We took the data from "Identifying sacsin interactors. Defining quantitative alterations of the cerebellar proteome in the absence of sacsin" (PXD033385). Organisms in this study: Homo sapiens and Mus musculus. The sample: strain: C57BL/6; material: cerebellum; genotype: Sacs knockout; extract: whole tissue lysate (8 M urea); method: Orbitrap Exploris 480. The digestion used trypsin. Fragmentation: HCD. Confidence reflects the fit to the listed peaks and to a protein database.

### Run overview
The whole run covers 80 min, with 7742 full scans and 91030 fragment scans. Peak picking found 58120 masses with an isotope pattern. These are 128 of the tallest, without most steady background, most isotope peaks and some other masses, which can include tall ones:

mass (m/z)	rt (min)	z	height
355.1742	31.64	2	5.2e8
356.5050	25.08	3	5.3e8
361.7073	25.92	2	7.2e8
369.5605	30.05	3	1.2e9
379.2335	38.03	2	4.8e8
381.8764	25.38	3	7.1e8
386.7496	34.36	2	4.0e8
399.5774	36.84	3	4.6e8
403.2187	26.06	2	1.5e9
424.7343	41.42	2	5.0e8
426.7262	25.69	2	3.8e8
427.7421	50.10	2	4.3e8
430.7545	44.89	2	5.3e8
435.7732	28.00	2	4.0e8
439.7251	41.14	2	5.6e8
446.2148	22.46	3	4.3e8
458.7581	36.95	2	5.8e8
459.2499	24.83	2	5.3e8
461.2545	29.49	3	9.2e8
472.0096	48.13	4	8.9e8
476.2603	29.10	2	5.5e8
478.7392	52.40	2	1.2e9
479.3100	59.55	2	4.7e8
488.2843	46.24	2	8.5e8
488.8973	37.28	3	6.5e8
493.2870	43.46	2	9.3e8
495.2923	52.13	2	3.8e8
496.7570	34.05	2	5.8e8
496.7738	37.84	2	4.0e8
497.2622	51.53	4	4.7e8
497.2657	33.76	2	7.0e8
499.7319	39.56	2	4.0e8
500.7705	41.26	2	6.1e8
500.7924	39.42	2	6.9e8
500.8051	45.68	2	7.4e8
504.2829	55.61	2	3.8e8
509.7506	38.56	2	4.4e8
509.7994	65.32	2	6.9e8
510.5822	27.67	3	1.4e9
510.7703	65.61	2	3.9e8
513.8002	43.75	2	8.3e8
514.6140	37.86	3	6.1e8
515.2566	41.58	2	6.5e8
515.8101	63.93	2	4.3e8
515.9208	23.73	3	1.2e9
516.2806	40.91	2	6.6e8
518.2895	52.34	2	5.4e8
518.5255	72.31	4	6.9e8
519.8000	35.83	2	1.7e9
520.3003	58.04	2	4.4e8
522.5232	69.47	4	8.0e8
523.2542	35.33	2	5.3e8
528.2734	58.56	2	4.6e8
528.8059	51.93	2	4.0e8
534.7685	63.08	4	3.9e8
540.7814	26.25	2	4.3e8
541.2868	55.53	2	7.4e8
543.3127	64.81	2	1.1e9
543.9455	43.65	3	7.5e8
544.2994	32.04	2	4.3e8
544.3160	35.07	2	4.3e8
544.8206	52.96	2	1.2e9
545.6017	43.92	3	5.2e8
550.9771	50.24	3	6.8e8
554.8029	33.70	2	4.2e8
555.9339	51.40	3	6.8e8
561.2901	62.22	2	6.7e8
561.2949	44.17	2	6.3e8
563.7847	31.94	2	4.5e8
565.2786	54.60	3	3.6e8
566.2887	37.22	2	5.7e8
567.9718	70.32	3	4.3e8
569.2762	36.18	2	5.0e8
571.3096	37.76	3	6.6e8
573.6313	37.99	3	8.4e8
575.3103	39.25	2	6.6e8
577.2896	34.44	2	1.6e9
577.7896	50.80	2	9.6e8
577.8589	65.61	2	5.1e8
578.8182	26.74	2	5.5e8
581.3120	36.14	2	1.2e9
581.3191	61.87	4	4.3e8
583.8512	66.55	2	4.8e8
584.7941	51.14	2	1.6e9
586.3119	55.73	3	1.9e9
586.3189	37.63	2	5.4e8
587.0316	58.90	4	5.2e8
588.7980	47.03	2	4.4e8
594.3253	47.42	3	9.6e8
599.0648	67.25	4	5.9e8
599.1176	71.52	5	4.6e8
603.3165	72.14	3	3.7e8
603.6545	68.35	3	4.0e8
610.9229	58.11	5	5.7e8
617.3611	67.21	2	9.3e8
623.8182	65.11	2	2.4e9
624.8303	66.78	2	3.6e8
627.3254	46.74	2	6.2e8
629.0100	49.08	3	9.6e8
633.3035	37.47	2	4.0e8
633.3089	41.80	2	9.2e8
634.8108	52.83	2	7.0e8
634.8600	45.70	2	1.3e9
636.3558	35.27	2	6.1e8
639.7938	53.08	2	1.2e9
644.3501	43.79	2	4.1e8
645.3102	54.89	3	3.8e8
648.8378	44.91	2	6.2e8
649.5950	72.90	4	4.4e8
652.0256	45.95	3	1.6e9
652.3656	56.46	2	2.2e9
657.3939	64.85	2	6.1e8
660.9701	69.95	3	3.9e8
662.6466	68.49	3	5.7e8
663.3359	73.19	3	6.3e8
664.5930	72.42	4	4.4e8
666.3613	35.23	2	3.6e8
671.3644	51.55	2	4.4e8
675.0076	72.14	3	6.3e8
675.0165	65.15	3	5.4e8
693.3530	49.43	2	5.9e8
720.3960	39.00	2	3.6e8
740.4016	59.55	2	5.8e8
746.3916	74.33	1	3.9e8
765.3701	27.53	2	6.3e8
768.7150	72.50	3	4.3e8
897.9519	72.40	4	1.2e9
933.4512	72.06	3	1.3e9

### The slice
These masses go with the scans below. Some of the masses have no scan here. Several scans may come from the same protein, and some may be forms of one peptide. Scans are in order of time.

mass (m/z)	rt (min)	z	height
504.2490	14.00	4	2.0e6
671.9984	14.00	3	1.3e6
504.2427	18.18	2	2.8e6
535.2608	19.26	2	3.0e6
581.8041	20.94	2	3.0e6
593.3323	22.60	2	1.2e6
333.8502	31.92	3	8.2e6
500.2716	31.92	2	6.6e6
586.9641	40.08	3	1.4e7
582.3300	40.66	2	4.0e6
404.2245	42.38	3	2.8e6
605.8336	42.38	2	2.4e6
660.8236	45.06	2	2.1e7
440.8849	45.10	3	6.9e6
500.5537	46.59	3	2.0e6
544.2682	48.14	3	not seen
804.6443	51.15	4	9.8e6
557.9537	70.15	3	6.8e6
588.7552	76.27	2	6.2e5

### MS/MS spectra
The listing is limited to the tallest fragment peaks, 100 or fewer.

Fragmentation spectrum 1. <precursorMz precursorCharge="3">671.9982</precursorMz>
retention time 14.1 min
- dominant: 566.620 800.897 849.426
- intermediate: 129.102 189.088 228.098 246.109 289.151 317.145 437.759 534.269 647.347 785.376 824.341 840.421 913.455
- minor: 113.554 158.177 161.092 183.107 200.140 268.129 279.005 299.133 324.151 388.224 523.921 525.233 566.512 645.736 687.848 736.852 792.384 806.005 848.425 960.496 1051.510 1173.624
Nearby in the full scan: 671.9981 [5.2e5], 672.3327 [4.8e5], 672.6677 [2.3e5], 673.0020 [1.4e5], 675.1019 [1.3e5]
What each peak is:
ion	m/z
y6	647.347
y7^2	388.224
y8^2	437.759
y11	1173.624
y13^2	687.848
y15^2	800.897
y16^2	849.426
y18^2	913.455
b2	189.088
b3	246.109
b4	317.145
y1-H2O	129.102
y15-NH3^2	792.384
y16-H2O^2	840.421
b3-H2O	228.098
b4-H2O	299.133
b9-NH3	824.341
a2	161.092
a4	289.151
PPESN internal	525.233
Candidates:
#1 TSGAPPESNPSDVKGEGTRK (probable)
From: Neurofascin (Nfasc, Q810U3)

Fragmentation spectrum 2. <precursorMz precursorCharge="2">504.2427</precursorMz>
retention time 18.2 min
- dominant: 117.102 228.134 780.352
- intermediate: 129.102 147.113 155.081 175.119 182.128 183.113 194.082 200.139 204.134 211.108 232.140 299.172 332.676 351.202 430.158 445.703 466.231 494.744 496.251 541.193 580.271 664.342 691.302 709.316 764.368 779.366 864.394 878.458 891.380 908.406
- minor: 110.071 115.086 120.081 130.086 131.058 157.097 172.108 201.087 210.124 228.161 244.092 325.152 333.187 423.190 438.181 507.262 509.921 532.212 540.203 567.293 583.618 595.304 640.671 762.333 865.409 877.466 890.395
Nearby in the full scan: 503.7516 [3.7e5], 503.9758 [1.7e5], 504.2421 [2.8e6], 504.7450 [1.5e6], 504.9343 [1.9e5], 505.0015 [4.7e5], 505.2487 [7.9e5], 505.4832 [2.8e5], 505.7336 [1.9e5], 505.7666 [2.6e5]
What each peak is:
ion	m/z
y1	147.113
y2	204.134
y3	351.202
y4	466.231
y5	580.271
y6	709.316
y7	780.352
y8	908.406
b2	228.134
b3	299.172
y1-H2O	129.102
y1-NH3	130.086
y6-H2O	691.302
y7-H2O	762.333
y8-H2O	890.395
y8-NH3	891.380
y8-H2O^2	445.703
b2-H2O	210.124
b2-NH3	211.108
a2	200.139
AE internal	201.087
EN internal	244.092
AEND internal	430.158
immonium F	120.081
Candidates:
#1 VQAENDFGK (confident)
From: Neurofascin (Nfasc, Q810U3)

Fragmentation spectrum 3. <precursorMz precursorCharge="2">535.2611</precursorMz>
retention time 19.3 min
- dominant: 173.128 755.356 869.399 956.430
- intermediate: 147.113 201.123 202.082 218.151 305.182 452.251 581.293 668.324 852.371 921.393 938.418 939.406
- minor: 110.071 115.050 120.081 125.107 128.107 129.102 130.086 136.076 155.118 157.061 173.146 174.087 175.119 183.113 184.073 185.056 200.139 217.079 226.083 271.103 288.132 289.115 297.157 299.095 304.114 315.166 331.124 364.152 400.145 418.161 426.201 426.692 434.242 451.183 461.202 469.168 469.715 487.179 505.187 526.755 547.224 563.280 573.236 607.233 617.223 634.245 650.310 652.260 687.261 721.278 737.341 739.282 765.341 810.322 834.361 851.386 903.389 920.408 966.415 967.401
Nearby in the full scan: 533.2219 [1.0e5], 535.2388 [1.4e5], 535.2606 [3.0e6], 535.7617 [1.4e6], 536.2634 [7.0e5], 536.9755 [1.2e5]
What each peak is:
ion	m/z
y1	147.113
y2	218.151
y3	305.182
y4	452.251
y5	581.293
y6	668.324
y7	755.356
y8	869.399
y9	956.430
b2	201.123
b3	315.166
b7	765.341
b8	852.371
y1-H2O	129.102
y1-NH3	130.086
y2-H2O	200.139
y4-H2O	434.242
y5-H2O	563.280
y6-H2O	650.310
y7-H2O	737.341
y8-H2O	851.386
y8-H2O^2	426.201
y8-NH3^2	426.692
y9-H2O	938.418
y9-NH3	939.406
y9-H2O^2	469.715
b2-H2O	183.113
b3-H2O	297.157
b8-H2O	834.361
a2	173.128
SN-CO internal	174.087
SN-H2O internal	184.073
SN internal	202.082
SE internal	217.079
SNS-H2O internal	271.103
SNS internal	289.115
SSE internal	304.114
SEF internal	364.152
SSEF internal	451.183
immonium F	120.081
Candidates:
#1 ISNSSEFSAK (confident)
From: Pleckstrin and Sec7 domain containing 3 (Psd3, Q8C0E9)

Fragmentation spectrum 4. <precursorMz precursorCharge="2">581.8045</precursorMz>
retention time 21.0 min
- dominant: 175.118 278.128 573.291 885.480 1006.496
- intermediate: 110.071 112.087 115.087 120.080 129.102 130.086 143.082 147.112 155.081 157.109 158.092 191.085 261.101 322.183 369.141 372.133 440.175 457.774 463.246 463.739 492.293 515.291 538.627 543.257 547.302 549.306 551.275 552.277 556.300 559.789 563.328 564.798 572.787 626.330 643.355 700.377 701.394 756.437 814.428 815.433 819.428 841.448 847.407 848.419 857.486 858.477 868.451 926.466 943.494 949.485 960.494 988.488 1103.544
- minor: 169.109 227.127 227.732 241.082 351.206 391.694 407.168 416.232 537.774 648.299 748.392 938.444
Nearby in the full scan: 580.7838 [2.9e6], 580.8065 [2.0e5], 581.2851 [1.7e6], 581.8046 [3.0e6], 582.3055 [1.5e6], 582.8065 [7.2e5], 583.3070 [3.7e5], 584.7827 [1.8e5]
What each peak is:
ion	m/z
y1	175.118
y2	278.128
y3	407.168
y7	848.419
y8	949.485
y9	1006.496
b4	416.232
b5	515.291
b6	643.355
b6^2	322.183
b7	756.437
b8	885.480
b9	988.488
y1-H2O	157.109
y1-NH3	158.092
y2-NH3	261.101
b6-NH3	626.330
b8-NH3	868.451
a8	857.486
a9	960.494
precursor-H2O^2	572.787
precursor-NH3^2	573.291
immonium R-NH3	112.087
Candidates:
#1 RGTTVQLECR (confident)
From: Neurofascin (Nfasc, Q810U3)

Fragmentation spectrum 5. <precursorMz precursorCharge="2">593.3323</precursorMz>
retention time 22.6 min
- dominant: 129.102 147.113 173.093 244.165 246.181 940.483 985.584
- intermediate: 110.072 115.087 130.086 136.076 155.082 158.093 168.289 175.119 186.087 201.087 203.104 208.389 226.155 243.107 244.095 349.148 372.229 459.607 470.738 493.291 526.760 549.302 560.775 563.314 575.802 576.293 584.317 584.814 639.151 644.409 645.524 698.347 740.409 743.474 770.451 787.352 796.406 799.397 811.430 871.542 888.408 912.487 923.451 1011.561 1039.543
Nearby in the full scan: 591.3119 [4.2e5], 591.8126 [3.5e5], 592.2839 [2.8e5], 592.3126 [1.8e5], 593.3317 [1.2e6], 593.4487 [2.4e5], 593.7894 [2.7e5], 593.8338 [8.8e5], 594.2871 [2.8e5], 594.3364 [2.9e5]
What each peak is:
ion	m/z
y1	147.113
y2	246.181
y5	644.409
y6	743.474
y7	871.542
y8	985.584
y8^2	493.291
b2	201.087
b6	698.347
b7	811.430
b8	940.483
b8^2	470.738
b9	1039.543
y1-H2O	129.102
y1-NH3	130.086
y9-NH3^2	549.302
b8-NH3	923.451
a2	173.093
a8	912.487
a9	1011.561
precursor-H2O^2	584.317
precursor-NH3^2	584.814
NQ internal	243.107
EN internal	244.095
Candidates:
#1 AENQVRLEVK (confident)
From: Neurofascin (Nfasc, Q810U3)

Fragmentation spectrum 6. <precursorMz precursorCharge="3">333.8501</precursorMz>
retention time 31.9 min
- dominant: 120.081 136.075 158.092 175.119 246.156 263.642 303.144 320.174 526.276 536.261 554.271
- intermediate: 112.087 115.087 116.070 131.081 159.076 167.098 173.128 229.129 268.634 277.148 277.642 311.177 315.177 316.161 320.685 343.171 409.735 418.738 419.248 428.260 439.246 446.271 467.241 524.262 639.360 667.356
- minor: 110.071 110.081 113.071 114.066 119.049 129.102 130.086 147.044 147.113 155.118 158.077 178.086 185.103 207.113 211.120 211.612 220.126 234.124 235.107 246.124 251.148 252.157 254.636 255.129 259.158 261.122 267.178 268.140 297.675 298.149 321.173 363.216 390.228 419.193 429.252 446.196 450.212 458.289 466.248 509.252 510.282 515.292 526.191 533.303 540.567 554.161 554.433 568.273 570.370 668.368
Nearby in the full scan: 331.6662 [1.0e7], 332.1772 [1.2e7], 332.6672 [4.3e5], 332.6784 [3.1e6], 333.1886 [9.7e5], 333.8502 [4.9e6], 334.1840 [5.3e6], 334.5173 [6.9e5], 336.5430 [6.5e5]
What each peak is:
ion	m/z
y1	175.119
y2	246.156
y3^2	167.098
y4	446.271
y5	533.303
y7^2	418.738
b2	320.174
b3	467.241
b3^2	234.124
b4	554.271
b4^2	277.642
b5	667.356
y1-NH3	158.092
y2-NH3	229.129
y3-H2O	315.177
y3-NH3	316.161
y4-H2O	428.260
y5-H2O	515.292
y7-H2O^2	409.735
b2-NH3	303.144
b3-NH3	450.212
b4-H2O	536.261
b4-H2O^2	268.634
a3	439.246
a4	526.276
a5	639.360
SA-CO internal	131.081
SA internal	159.076
FS-CO internal	207.113
FS internal	235.107
immonium R-NH3	112.087
immonium F	120.081
immonium Y	136.075
Candidates:
#1 YRFSLSAR (confident)
From: Neurofascin (Nfasc, Q810U3)

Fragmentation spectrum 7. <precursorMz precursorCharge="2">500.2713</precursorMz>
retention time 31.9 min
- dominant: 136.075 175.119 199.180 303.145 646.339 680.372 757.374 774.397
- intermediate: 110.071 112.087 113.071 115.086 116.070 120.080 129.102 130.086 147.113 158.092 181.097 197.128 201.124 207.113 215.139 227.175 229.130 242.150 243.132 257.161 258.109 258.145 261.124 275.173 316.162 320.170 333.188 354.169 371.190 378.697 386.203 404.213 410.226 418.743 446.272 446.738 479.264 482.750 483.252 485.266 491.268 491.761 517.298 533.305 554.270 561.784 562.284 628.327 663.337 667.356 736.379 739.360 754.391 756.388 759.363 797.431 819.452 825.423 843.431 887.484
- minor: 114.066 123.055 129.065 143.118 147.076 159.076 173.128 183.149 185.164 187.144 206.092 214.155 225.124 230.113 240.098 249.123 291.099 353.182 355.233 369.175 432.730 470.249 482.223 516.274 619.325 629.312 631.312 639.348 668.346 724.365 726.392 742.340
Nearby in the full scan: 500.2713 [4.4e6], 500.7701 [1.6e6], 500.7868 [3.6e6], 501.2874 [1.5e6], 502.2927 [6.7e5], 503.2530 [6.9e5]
Same neutral mass as scan 6, in a different charge state and at about the same time. Recurring here: that scan's b2, b4, b5, y1, y4, y5 and y7^2.
What each peak is:
ion	m/z
y1	175.119
y3	333.188
y4	446.272
y5	533.305
y6	680.372
y7^2	418.743
b2	320.170
b4	554.270
b5	667.356
b6	754.391
b7	825.423
y1-NH3	158.092
y2-NH3	229.130
y3-NH3	316.162
y5-NH3	516.274
y7-NH3	819.452
y7-NH3^2	410.226
b2-NH3	303.145
b6-H2O	736.379
b7-H2O^2	404.213
a6	726.392
a7	797.431
precursor-H2O^2	491.268
precursor-NH3^2	491.761
immonium R-NH3	112.087
immonium F	120.080
immonium Y	136.075
Candidates:
#1 YRFSLSAR (confident)
From: Neurofascin (Nfasc, Q810U3)

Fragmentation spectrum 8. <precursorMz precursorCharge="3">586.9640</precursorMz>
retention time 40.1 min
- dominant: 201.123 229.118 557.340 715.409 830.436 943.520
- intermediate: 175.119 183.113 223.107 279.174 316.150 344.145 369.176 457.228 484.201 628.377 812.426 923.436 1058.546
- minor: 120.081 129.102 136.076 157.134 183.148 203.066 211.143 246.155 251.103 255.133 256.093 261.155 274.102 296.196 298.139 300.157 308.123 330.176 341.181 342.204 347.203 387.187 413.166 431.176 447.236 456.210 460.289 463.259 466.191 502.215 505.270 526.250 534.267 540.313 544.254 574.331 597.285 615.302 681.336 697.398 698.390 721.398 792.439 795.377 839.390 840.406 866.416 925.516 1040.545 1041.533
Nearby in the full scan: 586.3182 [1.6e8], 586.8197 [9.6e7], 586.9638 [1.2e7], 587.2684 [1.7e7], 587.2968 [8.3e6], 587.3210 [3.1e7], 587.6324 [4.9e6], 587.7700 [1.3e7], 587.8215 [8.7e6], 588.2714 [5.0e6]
What each peak is:
ion	m/z
y5	505.270
y8	839.390
b5	574.331
b6	721.398
b7	792.439
y1-H2O	129.102
y2-NH3	201.123
immonium F	120.081
immonium Y	136.076
Candidates:
#1 KFNALFAQGNYSEAAK (probable)
From: Clathrin heavy chain 1 (Cltc, Q68FD5)
Looks chimeric with: LDIDSAPITAR, charge 2, m/z 586.32; its peaks: y1 175.119, b2 229.118, y2 246.155, b3 342.204, y3 347.203, b4 457.228, y4 460.289, y5 557.340, b6 615.302, y6 628.377, y7 715.409, y8 830.436, y9 943.520, y10 1058.546

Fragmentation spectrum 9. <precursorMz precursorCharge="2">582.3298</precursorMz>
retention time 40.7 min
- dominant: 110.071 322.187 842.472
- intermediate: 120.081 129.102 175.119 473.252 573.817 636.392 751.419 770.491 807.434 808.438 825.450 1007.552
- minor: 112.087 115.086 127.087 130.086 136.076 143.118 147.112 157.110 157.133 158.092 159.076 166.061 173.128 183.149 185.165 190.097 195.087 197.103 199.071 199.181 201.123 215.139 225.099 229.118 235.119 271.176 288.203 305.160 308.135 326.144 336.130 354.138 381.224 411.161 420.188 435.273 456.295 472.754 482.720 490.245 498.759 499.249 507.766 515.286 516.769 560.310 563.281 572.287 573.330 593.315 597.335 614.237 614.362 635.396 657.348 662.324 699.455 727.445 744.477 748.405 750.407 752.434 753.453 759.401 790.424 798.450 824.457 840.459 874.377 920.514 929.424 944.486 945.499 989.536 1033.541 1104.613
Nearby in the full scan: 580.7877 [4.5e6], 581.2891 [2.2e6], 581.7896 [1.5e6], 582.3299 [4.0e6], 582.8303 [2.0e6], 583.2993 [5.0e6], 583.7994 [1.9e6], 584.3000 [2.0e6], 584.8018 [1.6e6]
What each peak is:
ion	m/z
y1	175.119
y2	322.187
y8	920.514
y9	1007.552
b6	614.362
b7	727.445
b8	842.472
b9	989.536
y1-H2O	157.110
y1-NH3	158.092
y2-NH3	305.160
y3-NH3	420.188
b6-NH3	597.335
b8-H2O	824.457
b8-NH3	825.450
a7	699.455
precursor-H2O^2	573.330
precursor-NH3^2	573.817
GT internal	159.076
ID-CO internal	201.123
TL internal	215.139
ID internal	229.118
immonium R-NH3	112.087
immonium F	120.081
Candidates:
#1 RSGTLVIDFR (confident)
From: Neurofascin (Nfasc, Q810U3)

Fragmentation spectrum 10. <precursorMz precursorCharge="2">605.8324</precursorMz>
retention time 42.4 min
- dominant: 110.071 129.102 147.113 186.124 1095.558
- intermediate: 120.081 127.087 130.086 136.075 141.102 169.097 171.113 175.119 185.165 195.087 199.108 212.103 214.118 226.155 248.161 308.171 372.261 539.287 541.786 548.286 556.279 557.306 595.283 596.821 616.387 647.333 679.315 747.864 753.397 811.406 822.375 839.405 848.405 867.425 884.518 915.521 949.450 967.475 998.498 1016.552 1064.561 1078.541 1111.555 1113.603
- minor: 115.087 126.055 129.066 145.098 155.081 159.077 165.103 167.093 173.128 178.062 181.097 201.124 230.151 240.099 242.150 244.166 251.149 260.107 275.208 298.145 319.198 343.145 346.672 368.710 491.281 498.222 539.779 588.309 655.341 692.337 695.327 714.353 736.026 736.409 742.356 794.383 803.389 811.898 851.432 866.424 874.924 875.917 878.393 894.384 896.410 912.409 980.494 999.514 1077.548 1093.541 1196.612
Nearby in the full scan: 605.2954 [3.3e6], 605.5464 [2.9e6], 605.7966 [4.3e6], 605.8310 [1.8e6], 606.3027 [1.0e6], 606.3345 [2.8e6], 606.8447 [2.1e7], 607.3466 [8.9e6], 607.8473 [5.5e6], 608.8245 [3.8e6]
What each peak is:
ion	m/z
y1	147.113
y2	275.208
y3	372.261
y5	616.387
y9	1016.552
y10	1113.603
y10^2	557.306
b6	595.283
b7	692.337
b8	839.405
b10	1064.561
y1-H2O	129.102
y1-NH3	130.086
b8-NH3	822.375
a8	811.406
immonium F	120.081
Candidates:
#1 PPTGNQPFPKK (confident)
From: Clathrin heavy chain 1 (Cltc, Q68FD5)

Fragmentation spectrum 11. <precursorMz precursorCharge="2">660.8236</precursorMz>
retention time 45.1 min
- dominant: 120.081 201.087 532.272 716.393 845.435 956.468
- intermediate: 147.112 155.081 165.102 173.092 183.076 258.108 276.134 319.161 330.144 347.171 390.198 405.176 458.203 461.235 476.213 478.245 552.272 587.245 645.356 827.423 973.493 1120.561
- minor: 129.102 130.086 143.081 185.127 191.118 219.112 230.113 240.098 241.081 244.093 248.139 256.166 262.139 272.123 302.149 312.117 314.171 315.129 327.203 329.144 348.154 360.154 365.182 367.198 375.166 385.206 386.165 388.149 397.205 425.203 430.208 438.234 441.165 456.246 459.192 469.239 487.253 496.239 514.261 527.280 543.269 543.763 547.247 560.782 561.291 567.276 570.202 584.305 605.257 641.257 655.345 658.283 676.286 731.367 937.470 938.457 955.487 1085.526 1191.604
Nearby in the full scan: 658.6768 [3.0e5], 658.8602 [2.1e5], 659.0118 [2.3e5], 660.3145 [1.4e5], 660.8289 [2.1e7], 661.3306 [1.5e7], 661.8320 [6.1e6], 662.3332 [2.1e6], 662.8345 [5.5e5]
What each peak is:
ion	m/z
y1	147.112
y2	262.139
y3	319.161
y4	390.198
y5	461.235
y6	532.272
y7	645.356
y8	716.393
y9	845.435
y10	973.493
y10^2	487.253
y11	1120.561
y11^2	560.782
y12	1191.604
b2	201.087
b3	348.154
b4	476.213
b5	605.257
b6	676.286
y1-H2O	129.102
y1-NH3	130.086
y6-H2O	514.261
y9-H2O	827.423
y10-H2O	955.487
y10-NH3	956.468
y10-H2O^2	478.245
y11-NH3^2	552.272
b2-H2O	183.076
b3-H2O	330.144
b4-H2O	458.203
b4-NH3	459.192
b5-H2O	587.245
b6-H2O	658.283
a2	173.092
AA internal	143.081
AL internal	185.127
AF-CO internal	191.118
AF internal	219.112
QE-CO internal	230.113
QE-H2O internal	240.098
AGD internal	244.093
FQ-CO internal	248.139
ALA internal	256.166
QE internal	258.108
FQ internal	276.134
EAL internal	314.171
AAGD internal	315.129
ALAA internal	327.203
QEA internal	329.144
AFQ internal	347.171
EALA internal	385.206
FQE internal	405.176
immonium F	120.081
Candidates:
#1 EAFQEALAAAGDK (confident)
From: Thioredoxin (Txn, P10639)

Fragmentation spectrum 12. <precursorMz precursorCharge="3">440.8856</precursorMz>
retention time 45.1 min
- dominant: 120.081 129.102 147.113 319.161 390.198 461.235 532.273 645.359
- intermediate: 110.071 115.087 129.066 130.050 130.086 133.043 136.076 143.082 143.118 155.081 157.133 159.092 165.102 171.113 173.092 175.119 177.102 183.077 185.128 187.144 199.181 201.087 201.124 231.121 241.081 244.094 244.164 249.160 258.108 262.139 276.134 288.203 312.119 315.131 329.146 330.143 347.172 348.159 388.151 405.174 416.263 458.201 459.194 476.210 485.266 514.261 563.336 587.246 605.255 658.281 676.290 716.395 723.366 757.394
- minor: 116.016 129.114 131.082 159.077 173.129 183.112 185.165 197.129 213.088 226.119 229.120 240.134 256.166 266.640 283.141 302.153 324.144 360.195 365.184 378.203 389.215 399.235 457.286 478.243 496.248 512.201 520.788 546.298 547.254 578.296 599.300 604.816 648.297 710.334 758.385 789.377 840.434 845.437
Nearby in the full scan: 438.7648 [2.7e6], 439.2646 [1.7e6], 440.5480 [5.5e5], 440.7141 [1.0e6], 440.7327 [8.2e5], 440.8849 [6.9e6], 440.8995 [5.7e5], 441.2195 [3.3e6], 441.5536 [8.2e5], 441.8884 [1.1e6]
The same neutral mass as scan 11, in a different charge state and at about the same time. The peaks in common include that scan's y2, y3, y4, y5, y6, y7, y8 and y9.
What each peak is:
ion	m/z
y1	147.113
y2	262.139
y3	319.161
y4	390.198
y5	461.235
y5^2	231.121
y6	532.273
y6^2	266.640
y7	645.359
y8	716.395
y9	845.437
b2	201.087
b3	348.159
b4	476.210
b5	605.255
b6	676.290
b7	789.377
y1-H2O	129.102
y1-NH3	130.086
y6-H2O	514.261
y10-H2O^2	478.243
b2-H2O	183.077
b3-H2O	330.143
b4-H2O	458.201
b5-H2O	587.246
b6-H2O	658.281
a2	173.092
a6	648.297
AA-CO internal	115.087
AG internal	129.066
AA internal	143.082
AL-CO internal	157.133
AL internal	185.128
AGD internal	244.094
ALA internal	256.166
QE internal	258.108
FQ internal	276.134
AAGD internal	315.131
QEA internal	329.146
AFQ internal	347.172
FQE internal	405.174
immonium F	120.081
Candidates:
#1 EAFQEALAAAGDK (confident)
From: Thioredoxin (Txn, P10639)

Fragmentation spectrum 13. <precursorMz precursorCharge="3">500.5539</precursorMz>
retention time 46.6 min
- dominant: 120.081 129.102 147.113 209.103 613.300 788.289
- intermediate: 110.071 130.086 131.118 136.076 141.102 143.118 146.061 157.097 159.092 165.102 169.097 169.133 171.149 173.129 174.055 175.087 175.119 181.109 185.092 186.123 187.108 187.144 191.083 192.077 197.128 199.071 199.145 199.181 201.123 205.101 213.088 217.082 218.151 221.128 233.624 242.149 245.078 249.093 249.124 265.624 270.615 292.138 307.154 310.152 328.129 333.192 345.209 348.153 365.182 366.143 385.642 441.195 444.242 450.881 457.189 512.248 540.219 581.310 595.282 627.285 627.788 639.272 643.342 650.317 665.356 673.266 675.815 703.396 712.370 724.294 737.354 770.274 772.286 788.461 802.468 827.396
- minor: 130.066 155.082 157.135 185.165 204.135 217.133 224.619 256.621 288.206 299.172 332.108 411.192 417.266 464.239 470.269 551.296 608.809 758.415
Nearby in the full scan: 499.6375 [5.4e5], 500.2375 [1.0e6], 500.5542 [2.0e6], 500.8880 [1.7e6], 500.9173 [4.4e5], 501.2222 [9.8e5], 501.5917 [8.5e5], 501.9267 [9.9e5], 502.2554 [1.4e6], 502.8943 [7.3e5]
What each peak is:
ion	m/z
y1	147.113
y2	365.182
y3	512.248
y4	613.300
y4^2	307.154
y5	712.370
y6	827.396
b2	209.103
b3	310.152
b4	457.189
b6	673.266
b7	788.289
y1-H2O	129.102
y1-NH3	130.086
y2-NH3	348.153
y4-H2O	595.282
b3-H2O	292.138
b5-H2O	540.219
b5-H2O^2	270.615
b6-H2O^2	328.129
b7-CH4SO	724.294
b7-H2O	770.274
b7-H2O^2	385.642
a2	181.109
VT-CO internal	173.129
TD-H2O internal	199.071
VT internal	201.123
TD internal	217.082
TF-CO internal	221.128
TM(ox) internal	249.093
TF internal	249.124
TDD internal	332.108
FW(diox) internal	366.143
immonium H	110.071
immonium F	120.081
immonium W	159.092
Candidates:
#1 AHTM(ox)TDDVTFW(diox)K (probable)
From: Clathrin heavy chain 1 (Cltc, Q68FD5)

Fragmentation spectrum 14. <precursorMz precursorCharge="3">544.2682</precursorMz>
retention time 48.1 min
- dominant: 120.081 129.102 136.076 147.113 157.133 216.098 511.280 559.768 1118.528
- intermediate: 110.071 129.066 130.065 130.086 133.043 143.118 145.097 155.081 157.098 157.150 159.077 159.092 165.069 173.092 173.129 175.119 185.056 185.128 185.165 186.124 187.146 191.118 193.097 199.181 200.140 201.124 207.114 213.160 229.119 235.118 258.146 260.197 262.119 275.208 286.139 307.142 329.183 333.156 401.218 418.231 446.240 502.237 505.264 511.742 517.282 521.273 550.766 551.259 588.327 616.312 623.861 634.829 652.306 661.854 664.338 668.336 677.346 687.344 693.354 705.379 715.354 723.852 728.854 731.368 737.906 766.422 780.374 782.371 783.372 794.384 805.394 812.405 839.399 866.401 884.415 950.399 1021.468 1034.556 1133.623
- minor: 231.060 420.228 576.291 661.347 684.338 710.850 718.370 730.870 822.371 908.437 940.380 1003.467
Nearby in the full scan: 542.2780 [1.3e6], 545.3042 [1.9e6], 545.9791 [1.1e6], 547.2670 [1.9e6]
Against scan 8, this peptide measures about 128.09 Da lighter. The peaks in common include that scan's y5 and y8. Moved by the same mass: scan 8's b5 to 446.240 (b4 here), b7 to 664.338 (b6 here).
What each peak is:
ion	m/z
y1	147.113
y3^2	145.097
y4	418.231
y5	505.264
y6	668.336
y7	782.371
y8	839.399
b2	262.119
b3	333.156
b4	446.240
b6	664.338
y1-H2O	129.102
y1-NH3	130.086
y2-H2O	200.140
y2-NH3	201.124
y8-NH3	822.371
y10-NH3	1021.468
b5-NH3	576.291
immonium F	120.081
immonium Y	136.076
Candidates:
#1 FNALFAQGNYSEAAK (confident)
From: Clathrin heavy chain 1 (Cltc, Q68FD5)

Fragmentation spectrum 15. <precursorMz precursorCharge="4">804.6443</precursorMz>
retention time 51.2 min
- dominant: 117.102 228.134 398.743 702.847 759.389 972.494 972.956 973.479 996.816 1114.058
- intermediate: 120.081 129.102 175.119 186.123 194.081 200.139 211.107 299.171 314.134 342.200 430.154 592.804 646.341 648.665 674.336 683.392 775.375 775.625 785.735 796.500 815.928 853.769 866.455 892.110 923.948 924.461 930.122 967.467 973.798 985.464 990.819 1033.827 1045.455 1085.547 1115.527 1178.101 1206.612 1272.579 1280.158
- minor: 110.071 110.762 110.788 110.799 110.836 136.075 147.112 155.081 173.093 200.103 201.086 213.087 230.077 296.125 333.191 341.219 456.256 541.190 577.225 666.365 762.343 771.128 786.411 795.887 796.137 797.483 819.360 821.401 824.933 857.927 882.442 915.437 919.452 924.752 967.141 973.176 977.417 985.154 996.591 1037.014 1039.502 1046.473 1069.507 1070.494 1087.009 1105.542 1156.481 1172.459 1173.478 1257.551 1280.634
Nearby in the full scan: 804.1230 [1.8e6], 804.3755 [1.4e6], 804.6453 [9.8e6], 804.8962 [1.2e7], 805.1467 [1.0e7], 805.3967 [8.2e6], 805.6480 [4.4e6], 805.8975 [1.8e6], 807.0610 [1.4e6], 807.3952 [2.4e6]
What each peak is:
ion	m/z
y1	175.119
y6	683.392
y6^2	342.200
y7^2	398.743
y8^2	456.256
y11^2	592.804
y12^2	674.336
y13^2	702.847
y14^2	759.389
y15^2	815.928
y16^2	866.455
y18^2	972.494
y18^3	648.665
y19^2	1037.014
y20^2	1085.547
y21^2	1114.058
y22^2	1178.101
y22^3	785.735
y23^2	1206.612
y24^3	853.769
y25^3	892.110
y26^3	930.122
y28^3	996.816
y29^3	1039.502
b2	228.134
b3	299.171
b12	1272.579
y6-NH3	666.365
y6-H2O^2	333.191
y21-NH3^2	1105.542
b2-NH3	211.107
a2	200.139
GP internal	155.081
AE-CO internal	173.093
GK internal	186.123
QA internal	200.103
AE internal	201.086
PD internal	213.087
ND internal	230.077
PDT-H2O internal	296.125
PDT internal	314.134
AEND internal	430.154
immonium F	120.081
immonium Y	136.075
Candidates:
#1 VQAENDFGKGPEPDTIIGYSGEDLPSAPRR (confident)
From: Neurofascin (Nfasc, Q810U3)

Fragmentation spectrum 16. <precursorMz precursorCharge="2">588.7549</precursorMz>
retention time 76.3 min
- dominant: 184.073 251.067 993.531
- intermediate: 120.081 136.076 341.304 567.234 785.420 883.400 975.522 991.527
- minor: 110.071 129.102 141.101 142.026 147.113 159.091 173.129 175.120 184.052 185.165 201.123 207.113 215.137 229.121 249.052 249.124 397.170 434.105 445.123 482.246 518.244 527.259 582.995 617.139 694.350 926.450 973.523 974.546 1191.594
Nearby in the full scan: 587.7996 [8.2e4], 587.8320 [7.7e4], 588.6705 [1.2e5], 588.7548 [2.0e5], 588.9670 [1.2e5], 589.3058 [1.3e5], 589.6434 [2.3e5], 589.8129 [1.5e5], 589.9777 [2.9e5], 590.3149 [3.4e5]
What each peak is: none made
Candidates: unassigned

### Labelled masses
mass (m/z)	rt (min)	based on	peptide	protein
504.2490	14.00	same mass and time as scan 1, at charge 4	TSGAPPESNPSDVKGEGTRK	Nfasc
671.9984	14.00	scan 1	TSGAPPESNPSDVKGEGTRK	Nfasc
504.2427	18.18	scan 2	VQAENDFGK	Nfasc
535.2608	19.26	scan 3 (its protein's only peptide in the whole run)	ISNSSEFSAK	Psd3 (rests on one peptide)
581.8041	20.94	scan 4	RGTTVQLECR	Nfasc
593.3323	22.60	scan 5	AENQVRLEVK	Nfasc
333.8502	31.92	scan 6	YRFSLSAR	Nfasc
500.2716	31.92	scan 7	YRFSLSAR	Nfasc
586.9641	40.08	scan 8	KFNALFAQGNYSEAAK	Cltc
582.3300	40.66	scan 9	RSGTLVIDFR	Nfasc
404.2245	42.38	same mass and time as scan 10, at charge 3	PPTGNQPFPKK	Cltc
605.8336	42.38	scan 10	PPTGNQPFPKK	Cltc
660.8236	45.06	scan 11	EAFQEALAAAGDK	Txn
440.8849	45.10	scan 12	EAFQEALAAAGDK	Txn
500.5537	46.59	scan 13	AHTM(ox)TDDVTFW(diox)K	Cltc
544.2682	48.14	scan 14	FNALFAQGNYSEAAK	Cltc
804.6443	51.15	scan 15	VQAENDFGKGPEPDTIIGYSGEDLPSAPRR	Nfasc
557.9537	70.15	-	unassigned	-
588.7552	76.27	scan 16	unassigned	-

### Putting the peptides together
- Scans 1, 2, 4, 5, 6, 7, 9 and 15: 7 peptides of Neurofascin (Nfasc, Q810U3). These scans cover residues 95-104, 510-519, 535-544, 722-741, 801-830 and 896-903 of its 1240 residues.
- Scans 8, 10, 13 and 14: 4 peptides of Clathrin heavy chain 1 (Cltc, Q68FD5). These scans cover residues 101-112, 236-246 and 367-382 of its 1675 residues.